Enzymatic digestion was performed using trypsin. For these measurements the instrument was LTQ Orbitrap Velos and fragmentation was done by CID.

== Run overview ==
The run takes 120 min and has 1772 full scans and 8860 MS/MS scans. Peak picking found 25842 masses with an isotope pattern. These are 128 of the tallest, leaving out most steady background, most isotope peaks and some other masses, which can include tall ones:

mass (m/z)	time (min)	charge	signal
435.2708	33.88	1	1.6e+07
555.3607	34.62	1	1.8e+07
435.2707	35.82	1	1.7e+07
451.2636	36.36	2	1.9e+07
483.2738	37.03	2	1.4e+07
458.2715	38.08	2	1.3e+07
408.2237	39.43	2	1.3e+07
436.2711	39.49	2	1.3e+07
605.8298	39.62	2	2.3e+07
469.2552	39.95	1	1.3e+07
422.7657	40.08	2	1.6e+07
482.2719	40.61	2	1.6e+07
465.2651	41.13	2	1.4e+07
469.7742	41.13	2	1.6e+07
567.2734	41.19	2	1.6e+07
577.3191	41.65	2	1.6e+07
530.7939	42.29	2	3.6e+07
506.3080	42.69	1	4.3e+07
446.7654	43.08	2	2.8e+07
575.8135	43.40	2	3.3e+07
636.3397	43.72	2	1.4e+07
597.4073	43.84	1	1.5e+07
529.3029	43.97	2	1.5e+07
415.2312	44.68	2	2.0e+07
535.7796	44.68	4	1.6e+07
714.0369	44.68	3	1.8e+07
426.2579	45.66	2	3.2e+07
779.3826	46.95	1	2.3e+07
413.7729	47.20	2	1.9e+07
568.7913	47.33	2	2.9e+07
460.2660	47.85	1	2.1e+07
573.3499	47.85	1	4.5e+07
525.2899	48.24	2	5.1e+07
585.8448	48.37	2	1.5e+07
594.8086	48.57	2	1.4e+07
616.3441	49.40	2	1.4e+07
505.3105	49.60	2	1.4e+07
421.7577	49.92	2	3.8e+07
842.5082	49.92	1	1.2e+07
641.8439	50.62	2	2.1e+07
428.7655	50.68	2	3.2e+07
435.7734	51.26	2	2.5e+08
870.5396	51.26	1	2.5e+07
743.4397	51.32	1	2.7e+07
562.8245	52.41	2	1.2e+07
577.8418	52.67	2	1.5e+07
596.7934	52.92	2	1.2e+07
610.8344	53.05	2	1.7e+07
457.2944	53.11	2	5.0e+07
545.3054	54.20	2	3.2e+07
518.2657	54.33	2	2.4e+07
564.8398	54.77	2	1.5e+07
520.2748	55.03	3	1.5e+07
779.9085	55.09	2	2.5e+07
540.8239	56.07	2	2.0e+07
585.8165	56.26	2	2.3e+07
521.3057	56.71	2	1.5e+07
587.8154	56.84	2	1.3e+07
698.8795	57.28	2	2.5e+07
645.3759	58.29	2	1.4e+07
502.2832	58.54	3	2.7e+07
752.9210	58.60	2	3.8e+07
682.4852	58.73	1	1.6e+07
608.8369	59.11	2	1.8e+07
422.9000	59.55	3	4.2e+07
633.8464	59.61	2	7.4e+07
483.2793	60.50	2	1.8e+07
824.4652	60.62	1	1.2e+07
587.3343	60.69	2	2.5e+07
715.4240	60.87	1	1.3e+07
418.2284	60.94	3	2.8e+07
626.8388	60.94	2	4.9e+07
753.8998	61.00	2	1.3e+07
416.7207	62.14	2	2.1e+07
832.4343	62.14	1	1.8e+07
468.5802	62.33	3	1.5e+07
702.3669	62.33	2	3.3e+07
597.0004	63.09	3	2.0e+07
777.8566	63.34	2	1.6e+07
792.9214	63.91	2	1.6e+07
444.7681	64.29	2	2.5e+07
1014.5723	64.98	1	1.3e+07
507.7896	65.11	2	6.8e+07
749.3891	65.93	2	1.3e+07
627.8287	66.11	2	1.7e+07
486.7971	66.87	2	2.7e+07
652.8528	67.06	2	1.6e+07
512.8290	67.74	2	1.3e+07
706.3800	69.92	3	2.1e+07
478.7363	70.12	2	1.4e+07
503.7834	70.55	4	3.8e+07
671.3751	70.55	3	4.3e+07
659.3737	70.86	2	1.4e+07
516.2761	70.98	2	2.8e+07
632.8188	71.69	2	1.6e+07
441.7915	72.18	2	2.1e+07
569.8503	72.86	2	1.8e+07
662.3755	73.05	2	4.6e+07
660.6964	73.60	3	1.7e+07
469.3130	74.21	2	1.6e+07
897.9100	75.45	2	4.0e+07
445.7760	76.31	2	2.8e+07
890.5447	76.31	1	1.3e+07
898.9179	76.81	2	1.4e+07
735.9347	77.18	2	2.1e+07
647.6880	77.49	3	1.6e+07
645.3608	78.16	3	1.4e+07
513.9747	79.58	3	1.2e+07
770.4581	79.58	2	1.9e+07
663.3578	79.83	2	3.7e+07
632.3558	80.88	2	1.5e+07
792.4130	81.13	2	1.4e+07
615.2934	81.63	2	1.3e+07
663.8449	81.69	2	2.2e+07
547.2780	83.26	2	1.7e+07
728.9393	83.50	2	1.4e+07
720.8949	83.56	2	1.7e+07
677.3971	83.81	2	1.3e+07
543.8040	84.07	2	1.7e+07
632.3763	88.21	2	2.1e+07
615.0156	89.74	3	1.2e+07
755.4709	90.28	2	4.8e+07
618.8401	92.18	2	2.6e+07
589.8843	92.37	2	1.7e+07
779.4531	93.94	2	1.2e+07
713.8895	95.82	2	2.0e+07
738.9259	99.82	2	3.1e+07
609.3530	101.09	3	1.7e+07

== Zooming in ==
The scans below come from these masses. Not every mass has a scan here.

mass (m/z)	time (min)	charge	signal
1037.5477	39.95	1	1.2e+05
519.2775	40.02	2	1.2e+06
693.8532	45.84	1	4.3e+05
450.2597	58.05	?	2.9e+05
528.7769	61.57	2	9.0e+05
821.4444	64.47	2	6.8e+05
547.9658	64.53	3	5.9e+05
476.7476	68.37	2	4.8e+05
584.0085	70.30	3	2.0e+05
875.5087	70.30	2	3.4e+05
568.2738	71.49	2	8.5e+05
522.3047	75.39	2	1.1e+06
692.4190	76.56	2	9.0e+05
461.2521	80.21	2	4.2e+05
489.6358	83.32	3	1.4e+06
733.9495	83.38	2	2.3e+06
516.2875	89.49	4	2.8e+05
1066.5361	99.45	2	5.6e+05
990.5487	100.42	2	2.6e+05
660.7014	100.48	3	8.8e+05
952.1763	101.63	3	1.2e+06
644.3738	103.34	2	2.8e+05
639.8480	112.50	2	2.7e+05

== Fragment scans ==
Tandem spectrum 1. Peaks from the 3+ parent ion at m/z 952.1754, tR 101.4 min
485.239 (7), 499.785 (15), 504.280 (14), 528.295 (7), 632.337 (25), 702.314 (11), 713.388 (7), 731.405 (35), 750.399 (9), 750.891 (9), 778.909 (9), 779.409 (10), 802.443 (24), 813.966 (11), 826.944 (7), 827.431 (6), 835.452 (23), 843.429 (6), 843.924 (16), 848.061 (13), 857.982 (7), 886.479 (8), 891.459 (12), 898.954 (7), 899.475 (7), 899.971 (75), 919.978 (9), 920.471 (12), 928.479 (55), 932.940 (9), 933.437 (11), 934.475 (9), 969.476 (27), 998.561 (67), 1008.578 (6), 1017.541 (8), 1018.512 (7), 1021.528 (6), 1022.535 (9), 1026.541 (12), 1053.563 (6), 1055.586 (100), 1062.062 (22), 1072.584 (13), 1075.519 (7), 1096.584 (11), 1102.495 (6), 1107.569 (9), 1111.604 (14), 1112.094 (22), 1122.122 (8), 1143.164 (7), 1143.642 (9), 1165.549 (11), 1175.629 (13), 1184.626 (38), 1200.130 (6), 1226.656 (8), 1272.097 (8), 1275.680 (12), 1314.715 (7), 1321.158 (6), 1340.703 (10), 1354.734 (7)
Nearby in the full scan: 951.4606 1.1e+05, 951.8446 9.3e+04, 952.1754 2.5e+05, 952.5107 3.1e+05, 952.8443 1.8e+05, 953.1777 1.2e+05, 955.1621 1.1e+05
Leading candidate: SLEEPLKWIAFNAGLEGPVAVQTVER via the M+1 peak (very strong, 99%)
Peak labels:
ion	m/z
y9^2+	499.785
y4	504.280
y10^2+	528.295
y5	632.337
y14^2+	713.388
y6	731.405
b13^2+	750.399
b14^2+	778.909
b14^2+ 13C	779.409
y7	802.443
b15-17^2+	826.944
b15^2+	835.452
b16-17^2+	891.459
b16^2+	899.971
b17-17^2+	919.978
b17^2+	928.479
y9	998.561
b19-18^2+	1017.541
b19^2+	1026.541
y10	1055.586
b20^2+	1062.062
b21^2+	1111.604
b22^2+	1175.629
y11	1184.626
b24^2+	1275.680
b11	1314.715
y13	1354.734

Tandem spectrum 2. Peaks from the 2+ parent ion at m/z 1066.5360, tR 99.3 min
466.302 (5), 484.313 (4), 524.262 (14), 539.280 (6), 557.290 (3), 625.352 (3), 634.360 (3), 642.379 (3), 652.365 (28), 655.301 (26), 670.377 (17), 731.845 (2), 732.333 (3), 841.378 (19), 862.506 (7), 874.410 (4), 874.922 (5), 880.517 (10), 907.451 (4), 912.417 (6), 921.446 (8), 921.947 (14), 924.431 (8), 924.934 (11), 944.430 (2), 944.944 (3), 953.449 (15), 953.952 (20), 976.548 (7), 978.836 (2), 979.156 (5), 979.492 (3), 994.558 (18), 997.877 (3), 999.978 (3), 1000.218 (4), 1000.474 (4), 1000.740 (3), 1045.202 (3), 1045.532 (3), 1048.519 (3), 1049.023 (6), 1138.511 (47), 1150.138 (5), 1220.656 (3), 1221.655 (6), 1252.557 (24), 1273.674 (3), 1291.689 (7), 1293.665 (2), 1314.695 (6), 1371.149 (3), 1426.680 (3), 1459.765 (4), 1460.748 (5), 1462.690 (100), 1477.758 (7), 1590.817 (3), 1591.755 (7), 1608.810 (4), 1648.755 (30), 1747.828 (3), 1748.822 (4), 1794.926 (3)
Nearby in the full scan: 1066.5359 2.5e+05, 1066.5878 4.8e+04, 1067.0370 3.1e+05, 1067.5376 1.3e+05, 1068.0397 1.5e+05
Leading candidate: IIGTVGEPINPEAWMWYR (very strong, 99%)
Peak labels:
ion	m/z
b5-18	466.302
b5	484.313
y3	524.262
a7	642.379
b7-18	652.365
y4	655.301
b7	670.377
y11^2+	731.845
y5	841.378
b9-18	862.506
y14^2+	874.410
b9	880.517
y6	912.417
y15^2+	924.934
y16-17^2+	944.944
y16^2+	953.449
y16^2+ 13C	953.952
b10-18	976.548
b10	994.558
y8	1138.511
b12	1220.656
y9	1252.557
b13-18	1273.674
b13	1291.689
b14-18	1459.765
b14-17	1460.748
y11	1462.690
b14	1477.758
b15	1608.810
y13	1648.755
y14	1747.828
y14 13C	1748.822

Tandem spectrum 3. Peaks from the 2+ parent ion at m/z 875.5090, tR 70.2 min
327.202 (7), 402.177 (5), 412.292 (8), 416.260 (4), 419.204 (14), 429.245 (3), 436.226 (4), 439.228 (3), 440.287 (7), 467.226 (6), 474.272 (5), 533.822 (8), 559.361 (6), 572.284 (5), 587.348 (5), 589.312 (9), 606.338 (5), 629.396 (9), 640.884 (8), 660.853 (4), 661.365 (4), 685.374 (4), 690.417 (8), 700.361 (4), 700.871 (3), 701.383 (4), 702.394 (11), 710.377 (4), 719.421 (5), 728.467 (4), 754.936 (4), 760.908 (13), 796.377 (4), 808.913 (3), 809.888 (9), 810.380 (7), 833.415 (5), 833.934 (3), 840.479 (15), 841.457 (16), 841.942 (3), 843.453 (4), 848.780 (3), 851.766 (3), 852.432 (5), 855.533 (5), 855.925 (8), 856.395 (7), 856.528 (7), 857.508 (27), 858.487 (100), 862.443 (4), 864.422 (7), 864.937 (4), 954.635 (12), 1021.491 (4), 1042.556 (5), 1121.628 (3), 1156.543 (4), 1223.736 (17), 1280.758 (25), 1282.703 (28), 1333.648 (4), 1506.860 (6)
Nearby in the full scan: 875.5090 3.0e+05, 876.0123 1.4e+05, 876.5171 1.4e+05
Leading candidate: IGAEVGPGDILVGKVTPK (strong, 90%)
Peak labels:
ion	m/z
y3-18	327.202
y6	629.396
y13^2+	640.884
y14^2+	690.417
y7	728.467
y15^2+	754.936
b9	796.377
y9	954.635
b12	1121.628
y12	1223.736
y13	1280.758
b16	1506.860

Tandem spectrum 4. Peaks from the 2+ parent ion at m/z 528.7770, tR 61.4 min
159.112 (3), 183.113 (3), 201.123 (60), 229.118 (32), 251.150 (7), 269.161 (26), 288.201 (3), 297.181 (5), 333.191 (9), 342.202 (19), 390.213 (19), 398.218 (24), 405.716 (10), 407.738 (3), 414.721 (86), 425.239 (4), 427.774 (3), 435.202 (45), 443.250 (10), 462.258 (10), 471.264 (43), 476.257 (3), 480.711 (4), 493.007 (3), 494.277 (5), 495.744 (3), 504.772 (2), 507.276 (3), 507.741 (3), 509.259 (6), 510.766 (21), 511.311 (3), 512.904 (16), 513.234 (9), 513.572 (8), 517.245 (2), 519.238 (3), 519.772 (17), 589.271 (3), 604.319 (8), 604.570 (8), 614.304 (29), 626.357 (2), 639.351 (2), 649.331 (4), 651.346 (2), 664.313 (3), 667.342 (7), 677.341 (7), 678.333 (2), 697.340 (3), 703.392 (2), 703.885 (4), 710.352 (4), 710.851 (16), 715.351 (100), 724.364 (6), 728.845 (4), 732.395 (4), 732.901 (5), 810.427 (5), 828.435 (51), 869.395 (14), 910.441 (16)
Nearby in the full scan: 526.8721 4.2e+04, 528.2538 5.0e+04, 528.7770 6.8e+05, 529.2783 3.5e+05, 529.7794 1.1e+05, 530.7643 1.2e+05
Leading candidate: N[+0.9840]LLTSHGWK (very strong, 99%)
Peak labels:
ion	m/z
a2	201.123
b2	229.118
y2	333.191
b3	342.202
y3	390.213
y7-18^2+	405.716
y7^2+	414.721
b4-18	425.239
b4	443.250
y8-18^2+	462.258
y8^2+	471.264
y4-18	509.259
precursor-18^2+	519.772
y5	614.304
b6-18	649.331
b6	667.342
y6-18	697.340
y6	715.351
b7	724.364
y7-18	810.427
y7	828.435
b8	910.441

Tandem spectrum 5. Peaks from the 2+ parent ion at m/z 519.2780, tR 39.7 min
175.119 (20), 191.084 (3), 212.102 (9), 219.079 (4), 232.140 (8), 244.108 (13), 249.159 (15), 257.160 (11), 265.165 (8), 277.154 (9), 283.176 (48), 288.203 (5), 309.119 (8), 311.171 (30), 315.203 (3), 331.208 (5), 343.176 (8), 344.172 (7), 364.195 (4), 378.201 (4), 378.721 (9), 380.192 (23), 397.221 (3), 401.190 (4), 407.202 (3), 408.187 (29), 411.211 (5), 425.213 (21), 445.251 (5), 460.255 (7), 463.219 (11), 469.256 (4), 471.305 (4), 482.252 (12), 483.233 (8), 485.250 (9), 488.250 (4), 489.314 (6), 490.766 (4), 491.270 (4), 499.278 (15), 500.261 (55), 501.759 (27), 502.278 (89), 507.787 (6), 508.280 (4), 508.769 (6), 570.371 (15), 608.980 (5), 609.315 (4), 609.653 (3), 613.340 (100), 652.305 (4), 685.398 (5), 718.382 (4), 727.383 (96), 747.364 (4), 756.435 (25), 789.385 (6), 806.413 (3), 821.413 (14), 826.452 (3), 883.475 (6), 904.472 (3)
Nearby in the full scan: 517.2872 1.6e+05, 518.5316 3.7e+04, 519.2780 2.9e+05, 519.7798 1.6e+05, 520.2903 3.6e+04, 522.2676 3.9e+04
Leading candidate: GPGVNPANVGR (very strong, 99%)
Peak labels:
ion	m/z
y1	175.119
b3	212.102
y2	232.140
a4	283.176
b4	311.171
y3	331.208
y7^2+	364.195
a5	397.221
b5-18	407.202
b5-17	408.187
b5	425.213
y4	445.251
y10-17^2+	482.252
y10^2+	490.766
y10^2+ 13C	491.270
y6	613.340
y7	727.383
b9-17	789.385
b9	806.413
y8	826.452
y9	883.475

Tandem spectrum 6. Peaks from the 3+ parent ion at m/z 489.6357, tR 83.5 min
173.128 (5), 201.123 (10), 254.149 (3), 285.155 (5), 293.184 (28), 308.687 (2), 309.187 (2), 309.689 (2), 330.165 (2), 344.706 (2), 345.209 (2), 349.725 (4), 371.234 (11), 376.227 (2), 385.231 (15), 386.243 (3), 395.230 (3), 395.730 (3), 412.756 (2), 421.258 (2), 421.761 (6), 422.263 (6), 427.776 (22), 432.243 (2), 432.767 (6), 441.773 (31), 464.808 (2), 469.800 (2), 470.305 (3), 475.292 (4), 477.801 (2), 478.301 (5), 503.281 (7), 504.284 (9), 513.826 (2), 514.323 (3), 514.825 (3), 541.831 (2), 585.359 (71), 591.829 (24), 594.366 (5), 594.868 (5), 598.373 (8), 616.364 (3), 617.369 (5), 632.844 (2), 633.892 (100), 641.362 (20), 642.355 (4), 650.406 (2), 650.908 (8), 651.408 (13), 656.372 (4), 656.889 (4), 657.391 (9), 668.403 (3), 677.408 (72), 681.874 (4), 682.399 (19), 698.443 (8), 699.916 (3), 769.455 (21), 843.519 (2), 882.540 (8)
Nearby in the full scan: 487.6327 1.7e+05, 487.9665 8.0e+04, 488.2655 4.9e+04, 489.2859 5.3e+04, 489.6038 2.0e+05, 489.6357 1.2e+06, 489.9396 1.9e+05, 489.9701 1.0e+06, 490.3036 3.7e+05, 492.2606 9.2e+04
Leading candidate: ISAIRDILPVLEK (very strong, 99%)
Peak labels:
ion	m/z
a2	173.128
b2	201.123
b3-18	254.149
y5^2+	293.184
y6^2+	349.725
b7-18^2+	376.227
b7^2+	385.231
b8-18^2+	432.767
b8^2+	441.773
y9^2+	541.831
y5	585.359
y10^2+	598.373
y11^2+	633.892
b6	656.372
y12-18^2+	668.403
y12^2+	677.408
y6	698.443
b7	769.455
b8	882.540

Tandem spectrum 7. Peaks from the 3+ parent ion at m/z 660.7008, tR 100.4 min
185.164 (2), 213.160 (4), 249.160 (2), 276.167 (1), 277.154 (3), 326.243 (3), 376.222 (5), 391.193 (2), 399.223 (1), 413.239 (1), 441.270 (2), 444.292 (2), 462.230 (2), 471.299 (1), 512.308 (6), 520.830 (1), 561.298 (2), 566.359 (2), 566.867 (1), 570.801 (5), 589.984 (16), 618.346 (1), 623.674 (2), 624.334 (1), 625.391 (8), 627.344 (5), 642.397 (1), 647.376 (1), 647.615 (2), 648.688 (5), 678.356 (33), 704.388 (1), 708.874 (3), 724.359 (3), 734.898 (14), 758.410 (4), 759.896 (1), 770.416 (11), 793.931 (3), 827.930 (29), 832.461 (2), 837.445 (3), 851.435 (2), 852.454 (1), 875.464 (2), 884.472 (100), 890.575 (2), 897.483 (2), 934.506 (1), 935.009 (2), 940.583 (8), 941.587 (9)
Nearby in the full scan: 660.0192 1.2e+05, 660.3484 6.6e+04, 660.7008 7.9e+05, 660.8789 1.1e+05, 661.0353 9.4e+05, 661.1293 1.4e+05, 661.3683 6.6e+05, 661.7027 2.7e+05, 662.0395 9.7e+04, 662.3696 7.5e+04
Leading candidate: LVIDAIPFAASVEAVATHR (strong, 90%)
Peak labels:
ion	m/z
a2	185.164
b2	213.160
b3	326.243
int(VIDA)	399.223
int(IDAI)	413.239
b4	441.270
b5	512.308
y17^3+	589.984
b6	625.391
y13^2+	678.356
y14^2+	734.898
y15^2+	770.416
y16^2+	827.930
y17-18^2+	875.464
y17^2+	884.472

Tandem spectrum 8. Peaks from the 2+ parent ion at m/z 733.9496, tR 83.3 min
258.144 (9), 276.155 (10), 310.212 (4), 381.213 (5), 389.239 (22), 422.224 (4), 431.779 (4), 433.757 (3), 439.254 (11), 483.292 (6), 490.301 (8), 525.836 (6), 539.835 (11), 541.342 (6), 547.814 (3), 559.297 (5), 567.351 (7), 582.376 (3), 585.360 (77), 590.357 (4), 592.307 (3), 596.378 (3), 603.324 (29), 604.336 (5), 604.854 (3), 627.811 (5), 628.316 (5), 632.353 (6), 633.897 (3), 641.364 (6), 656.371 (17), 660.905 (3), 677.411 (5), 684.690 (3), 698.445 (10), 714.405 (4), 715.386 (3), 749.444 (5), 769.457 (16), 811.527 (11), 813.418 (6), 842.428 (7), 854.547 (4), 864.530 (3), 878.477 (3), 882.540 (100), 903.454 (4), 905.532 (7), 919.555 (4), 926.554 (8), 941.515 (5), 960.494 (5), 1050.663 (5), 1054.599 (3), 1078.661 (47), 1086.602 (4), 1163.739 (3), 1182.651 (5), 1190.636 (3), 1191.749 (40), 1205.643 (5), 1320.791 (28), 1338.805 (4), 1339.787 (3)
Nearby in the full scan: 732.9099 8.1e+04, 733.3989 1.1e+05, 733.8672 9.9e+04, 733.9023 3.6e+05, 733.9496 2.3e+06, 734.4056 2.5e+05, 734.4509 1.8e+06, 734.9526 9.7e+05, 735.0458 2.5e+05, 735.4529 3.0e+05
The same neutral mass as scan 6, in a different charge state and at about the same time. Recurring here: that scan's b6, b7, b8, y5, y6, y11^2+ and y12^2+.
Leading candidate: ISAIRDILPVLEK (very strong, 99%)
Peak labels:
ion	m/z
y2-18	258.144
y2	276.155
int(LPV)	310.212
y3	389.239
int(DILP)	439.254
b9^2+	490.301
b10^2+	539.835
b5	541.342
y5-18	567.351
y5	585.360
b11^2+	596.378
y11^2+	633.897
b6	656.371
b12^2+	660.905
y12^2+	677.411
y6	698.445
b7	769.457
y7	811.527
a8	854.547
b8-18	864.530
b8	882.540
y8	926.554
a10	1050.663
b10	1078.661
b11	1191.749
b12	1320.791

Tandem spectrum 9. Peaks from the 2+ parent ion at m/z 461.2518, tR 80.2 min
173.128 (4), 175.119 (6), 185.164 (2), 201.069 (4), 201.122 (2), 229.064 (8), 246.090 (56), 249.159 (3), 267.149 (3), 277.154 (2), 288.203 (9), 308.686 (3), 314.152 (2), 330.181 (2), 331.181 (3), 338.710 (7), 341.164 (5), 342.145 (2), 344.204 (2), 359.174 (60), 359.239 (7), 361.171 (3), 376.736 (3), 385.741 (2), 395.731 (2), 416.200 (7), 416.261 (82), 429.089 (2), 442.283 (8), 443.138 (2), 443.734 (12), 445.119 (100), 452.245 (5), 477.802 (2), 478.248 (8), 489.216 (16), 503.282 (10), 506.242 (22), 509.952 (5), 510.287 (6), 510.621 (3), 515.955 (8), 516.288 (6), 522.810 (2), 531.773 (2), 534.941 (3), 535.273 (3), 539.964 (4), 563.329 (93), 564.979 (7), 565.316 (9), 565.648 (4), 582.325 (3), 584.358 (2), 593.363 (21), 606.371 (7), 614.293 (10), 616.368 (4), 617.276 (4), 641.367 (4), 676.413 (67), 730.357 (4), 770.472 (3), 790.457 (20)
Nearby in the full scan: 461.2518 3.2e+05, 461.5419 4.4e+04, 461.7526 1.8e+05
Leading candidate: MNLFGALR (very strong, 98%)
Peak labels:
ion	m/z
y1	175.119
b2-17	229.064
b2	246.090
y2	288.203
a3	331.181
y6^2+	338.710
b3-18	341.164
b3-17	342.145
b3	359.174
y3	359.239
y7^2+	395.731
y4	416.261
precursor-18^2+	452.245
a4	478.248
b4-17	489.216
b4	506.242
y5	563.329
b6-17	617.276
y6	676.413
b7-17	730.357
y7	790.457

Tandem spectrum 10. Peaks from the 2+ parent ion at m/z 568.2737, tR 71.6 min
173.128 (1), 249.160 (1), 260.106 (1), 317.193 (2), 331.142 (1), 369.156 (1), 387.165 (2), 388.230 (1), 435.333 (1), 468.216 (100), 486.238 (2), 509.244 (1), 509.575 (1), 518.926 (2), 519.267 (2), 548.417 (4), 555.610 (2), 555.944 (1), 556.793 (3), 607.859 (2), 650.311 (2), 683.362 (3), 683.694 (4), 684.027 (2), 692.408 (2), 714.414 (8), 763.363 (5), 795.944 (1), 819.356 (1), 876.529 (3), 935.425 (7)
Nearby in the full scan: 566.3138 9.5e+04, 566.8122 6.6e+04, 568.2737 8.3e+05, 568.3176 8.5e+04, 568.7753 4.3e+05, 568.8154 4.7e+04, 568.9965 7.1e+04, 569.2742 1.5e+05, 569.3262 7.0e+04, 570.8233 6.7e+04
Leading candidate: SLPGMMMAAAR (very strong, 99%)
Peak labels:
ion	m/z
a2	173.128
y3	317.193
y4	388.230
y9^2+	468.216
b5	486.238
y5	519.267
y6	650.311
b8	819.356
y9	935.425

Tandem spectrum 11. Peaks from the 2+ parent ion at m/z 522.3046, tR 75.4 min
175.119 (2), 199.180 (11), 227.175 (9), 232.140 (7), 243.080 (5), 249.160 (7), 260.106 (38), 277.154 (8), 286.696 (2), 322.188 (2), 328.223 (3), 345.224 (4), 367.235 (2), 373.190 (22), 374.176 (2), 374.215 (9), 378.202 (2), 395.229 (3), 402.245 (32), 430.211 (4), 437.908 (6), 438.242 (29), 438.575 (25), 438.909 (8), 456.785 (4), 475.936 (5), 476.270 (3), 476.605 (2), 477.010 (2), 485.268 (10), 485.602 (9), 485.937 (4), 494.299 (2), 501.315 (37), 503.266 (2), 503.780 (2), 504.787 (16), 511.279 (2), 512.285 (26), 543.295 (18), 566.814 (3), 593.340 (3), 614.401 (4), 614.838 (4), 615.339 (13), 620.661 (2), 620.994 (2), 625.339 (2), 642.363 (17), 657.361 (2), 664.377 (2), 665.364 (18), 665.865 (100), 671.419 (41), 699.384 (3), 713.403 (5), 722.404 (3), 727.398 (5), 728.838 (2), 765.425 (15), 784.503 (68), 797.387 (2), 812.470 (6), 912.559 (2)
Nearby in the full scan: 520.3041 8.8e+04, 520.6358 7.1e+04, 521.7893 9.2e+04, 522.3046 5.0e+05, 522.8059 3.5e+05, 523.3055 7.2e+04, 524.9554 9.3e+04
Leading candidate: MQLGIVGLGR (very strong, 99%)
Peak labels:
ion	m/z
y1	175.119
y2	232.140
b2-17	243.080
b2	260.106
y3	345.224
b3	373.190
y4	402.245
b4	430.211
y9^2+	456.785
y5	501.315
b5	543.295
y6	614.401
b6-17	625.339
b6	642.363
y7	671.419
b7	699.384
y8	784.503
b8	812.470
y9	912.559

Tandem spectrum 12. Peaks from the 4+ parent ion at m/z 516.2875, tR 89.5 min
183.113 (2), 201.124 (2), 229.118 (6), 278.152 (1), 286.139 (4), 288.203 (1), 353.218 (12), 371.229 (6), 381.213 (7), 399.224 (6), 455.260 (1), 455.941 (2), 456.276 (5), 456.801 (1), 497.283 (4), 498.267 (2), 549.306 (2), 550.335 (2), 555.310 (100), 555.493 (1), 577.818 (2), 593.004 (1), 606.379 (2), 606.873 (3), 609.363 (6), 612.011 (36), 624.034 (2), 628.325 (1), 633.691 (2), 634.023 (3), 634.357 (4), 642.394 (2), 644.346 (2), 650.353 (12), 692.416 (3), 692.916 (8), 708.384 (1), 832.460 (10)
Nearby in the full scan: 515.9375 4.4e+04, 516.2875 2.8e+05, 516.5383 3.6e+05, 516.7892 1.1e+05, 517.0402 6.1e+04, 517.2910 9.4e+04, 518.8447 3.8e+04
Leading candidate: IDGIPAEVLASALKQ[+0.9840]AHTAR (moderate, 80%) or other (very weak, 20%)
Peak labels:
ion	m/z
a2	201.124
b2	229.118
y5^2+	278.152
b3	286.139
a4	371.229
b4-18	381.213
b4	399.224
b6-18	549.306
y11^2+	577.818
y17^3+	593.004
y18^3+	612.011
y12^2+	634.357
y19^3+	650.353
y16^2+	832.460

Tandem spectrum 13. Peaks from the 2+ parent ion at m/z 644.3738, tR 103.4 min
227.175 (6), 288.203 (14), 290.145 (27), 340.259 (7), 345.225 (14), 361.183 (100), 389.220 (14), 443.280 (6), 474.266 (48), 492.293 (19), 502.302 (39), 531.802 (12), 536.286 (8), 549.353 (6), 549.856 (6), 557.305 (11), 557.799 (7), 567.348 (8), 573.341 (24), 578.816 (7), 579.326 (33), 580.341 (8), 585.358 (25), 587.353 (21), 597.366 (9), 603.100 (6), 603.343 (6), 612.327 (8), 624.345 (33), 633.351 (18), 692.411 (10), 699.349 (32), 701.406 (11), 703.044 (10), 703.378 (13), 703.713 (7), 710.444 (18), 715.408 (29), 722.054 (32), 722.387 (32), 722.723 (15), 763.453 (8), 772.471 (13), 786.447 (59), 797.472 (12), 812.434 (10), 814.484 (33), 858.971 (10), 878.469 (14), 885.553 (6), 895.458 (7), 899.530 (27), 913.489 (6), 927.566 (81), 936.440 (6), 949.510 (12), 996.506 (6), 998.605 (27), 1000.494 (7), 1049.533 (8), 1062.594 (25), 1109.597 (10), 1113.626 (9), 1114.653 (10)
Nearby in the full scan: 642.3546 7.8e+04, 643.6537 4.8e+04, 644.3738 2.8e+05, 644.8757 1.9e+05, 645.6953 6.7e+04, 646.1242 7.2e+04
Leading candidate: AGFLLAQLLADR (very strong, 99%)
Peak labels:
ion	m/z
int(LL)	227.175
y2	290.145
y3	361.183
b4	389.220
y4	474.266
b5	502.302
b6	573.341
y10^2+	580.341
y5	587.353
b7	701.406
y6	715.408
y7	786.447
b8	814.484
y8	899.530
b9	927.566
b10	998.605
b11	1113.626

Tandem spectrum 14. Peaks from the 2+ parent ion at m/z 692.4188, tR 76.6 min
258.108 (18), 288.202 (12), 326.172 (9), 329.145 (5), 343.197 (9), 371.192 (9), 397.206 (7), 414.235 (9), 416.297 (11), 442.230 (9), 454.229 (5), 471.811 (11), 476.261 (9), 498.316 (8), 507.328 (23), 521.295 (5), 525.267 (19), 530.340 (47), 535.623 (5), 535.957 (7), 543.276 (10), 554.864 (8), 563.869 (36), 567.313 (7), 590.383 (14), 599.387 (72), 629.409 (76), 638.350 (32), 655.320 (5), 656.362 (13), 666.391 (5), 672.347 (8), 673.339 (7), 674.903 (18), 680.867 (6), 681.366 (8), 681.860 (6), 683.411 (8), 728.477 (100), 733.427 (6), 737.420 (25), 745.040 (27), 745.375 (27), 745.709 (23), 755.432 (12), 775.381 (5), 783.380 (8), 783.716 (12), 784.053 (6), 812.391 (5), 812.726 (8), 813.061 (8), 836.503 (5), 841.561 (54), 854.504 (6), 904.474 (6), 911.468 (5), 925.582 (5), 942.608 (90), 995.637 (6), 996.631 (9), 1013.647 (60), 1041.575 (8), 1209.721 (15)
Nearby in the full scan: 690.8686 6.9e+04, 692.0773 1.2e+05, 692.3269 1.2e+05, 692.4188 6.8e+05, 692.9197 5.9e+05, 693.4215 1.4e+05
Leading candidate: GEALATLVVNKLR (moderate, 80%) or GEALATLVVNKIR (very weak, 20%)
Peak labels under the best match:
ion	m/z
b3	258.108
y2	288.202
a4	343.197
b4	371.192
a5	414.235
y3	416.297
b5	442.230
y8^2+	471.811
y9^2+	507.328
b6-18	525.267
y4	530.340
b6	543.276
y10-18^2+	554.864
y10^2+	563.869
y11-18^2+	590.383
y11^2+	599.387
y5	629.409
b7-18	638.350
b7	656.362
precursor-18^2+	683.411
y6	728.477
b8-18	737.420
b8	755.432
y7	841.561
b9	854.504
y8-17	925.582
y8	942.608
y9-18	995.637
y9	1013.647
b12	1209.721

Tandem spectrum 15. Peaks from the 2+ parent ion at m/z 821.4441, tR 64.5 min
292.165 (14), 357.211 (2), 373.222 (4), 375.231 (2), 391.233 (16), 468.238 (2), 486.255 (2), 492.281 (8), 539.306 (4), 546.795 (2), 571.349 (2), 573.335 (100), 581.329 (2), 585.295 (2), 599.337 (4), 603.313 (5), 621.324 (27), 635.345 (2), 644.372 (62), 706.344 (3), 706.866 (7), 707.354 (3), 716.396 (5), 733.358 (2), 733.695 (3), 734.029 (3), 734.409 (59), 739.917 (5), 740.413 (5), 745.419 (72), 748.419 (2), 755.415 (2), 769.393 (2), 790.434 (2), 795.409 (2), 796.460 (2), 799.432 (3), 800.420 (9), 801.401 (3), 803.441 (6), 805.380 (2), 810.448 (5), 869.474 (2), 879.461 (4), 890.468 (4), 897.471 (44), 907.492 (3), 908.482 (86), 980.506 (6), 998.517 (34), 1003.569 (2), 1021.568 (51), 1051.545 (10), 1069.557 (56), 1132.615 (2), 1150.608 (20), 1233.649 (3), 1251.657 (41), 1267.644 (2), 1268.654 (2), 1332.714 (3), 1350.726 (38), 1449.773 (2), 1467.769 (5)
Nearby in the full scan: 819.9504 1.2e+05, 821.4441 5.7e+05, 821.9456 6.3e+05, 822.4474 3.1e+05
Leading candidate: YKVTQ[+0.9840]LYTAPTSIR (very strong, 99%)
Peak labels:
ion	m/z
b2	292.165
b3-18	373.222
y3	375.231
b3	391.233
b4	492.281
y5	573.335
b5-18	603.313
b5	621.324
y6	644.372
b6-18	716.396
b6	734.409
y13^2+	739.917
y13^2+ 13C	740.413
y7	745.419
a7	869.474
b7-18	879.461
y8-18	890.468
b7	897.471
y8	908.482
b8-18	980.506
b8	998.517
y9	1021.568
b9-18	1051.545
b9	1069.557
y10	1150.608
y11-18	1233.649
y11	1251.657
b11	1267.644
b11 13C	1268.654
y12-18	1332.714
y12	1350.726
b13-18	1449.773
b13	1467.769

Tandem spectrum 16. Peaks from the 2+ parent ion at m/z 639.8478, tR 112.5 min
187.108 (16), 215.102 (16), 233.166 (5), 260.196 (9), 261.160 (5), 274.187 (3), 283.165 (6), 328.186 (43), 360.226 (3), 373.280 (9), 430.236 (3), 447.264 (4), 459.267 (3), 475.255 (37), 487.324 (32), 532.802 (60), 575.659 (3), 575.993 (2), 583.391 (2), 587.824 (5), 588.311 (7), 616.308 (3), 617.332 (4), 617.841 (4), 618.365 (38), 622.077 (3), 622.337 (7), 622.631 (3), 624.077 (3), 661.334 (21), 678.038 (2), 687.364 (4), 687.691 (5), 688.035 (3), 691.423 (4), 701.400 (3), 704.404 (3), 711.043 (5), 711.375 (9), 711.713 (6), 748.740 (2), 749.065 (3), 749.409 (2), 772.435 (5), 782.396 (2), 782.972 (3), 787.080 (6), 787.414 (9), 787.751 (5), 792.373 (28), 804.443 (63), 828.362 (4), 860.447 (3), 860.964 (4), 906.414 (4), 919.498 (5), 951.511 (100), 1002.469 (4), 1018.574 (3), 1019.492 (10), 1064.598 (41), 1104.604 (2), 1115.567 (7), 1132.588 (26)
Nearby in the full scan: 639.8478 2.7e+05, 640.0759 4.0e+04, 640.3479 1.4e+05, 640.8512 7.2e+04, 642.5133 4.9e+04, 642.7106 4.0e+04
Leading candidate: DVIFWMNLLK (very strong, 99%)
Peak labels:
ion	m/z
a2	187.108
b2	215.102
int(IF-28)	233.166
y2	260.196
int(IF)	261.160
b3	328.186
int(VIF)	360.226
y3	373.280
b4	475.255
y4	487.324
y8^2+	532.802
y5	618.365
b5	661.334
y6-17	787.414
b6	792.373
y6	804.443
b7	906.414
y7	951.511
b8-17	1002.469
b8	1019.492
y8	1064.598
b9-17	1115.567
b9	1132.588

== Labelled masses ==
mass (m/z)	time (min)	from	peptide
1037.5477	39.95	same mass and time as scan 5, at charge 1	GPGVNPANVGR
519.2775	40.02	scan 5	GPGVNPANVGR
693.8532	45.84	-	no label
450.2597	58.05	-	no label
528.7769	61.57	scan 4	N[+0.9840]LLTSHGWK
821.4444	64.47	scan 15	YKVTQ[+0.9840]LYTAPTSIR
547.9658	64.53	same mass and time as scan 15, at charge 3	YKVTQ[+0.9840]LYTAPTSIR
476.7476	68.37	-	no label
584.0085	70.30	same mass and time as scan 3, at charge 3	IGAEVGPGDILVGKVTPK
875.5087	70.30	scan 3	IGAEVGPGDILVGKVTPK
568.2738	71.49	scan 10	SLPGMMMAAAR
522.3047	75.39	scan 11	MQLGIVGLGR
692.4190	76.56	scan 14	GEALATLVVNKLR (I or L uncertain)
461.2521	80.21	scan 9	MNLFGALR
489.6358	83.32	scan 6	ISAIRDILPVLEK
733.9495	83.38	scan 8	ISAIRDILPVLEK
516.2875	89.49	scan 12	IDGIPAEVLASALKQ[+0.9840]AHTAR (uncertain)
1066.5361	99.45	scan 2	IIGTVGEPINPEAWMWYR
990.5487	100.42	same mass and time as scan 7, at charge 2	LVIDAIPFAASVEAVATHR
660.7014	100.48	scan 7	LVIDAIPFAASVEAVATHR
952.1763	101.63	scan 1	SLEEPLKWIAFNAGLEGPVAVQTVER via the M+1 peak
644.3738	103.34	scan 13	AGFLLAQLLADR
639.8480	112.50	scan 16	DVIFWMNLLK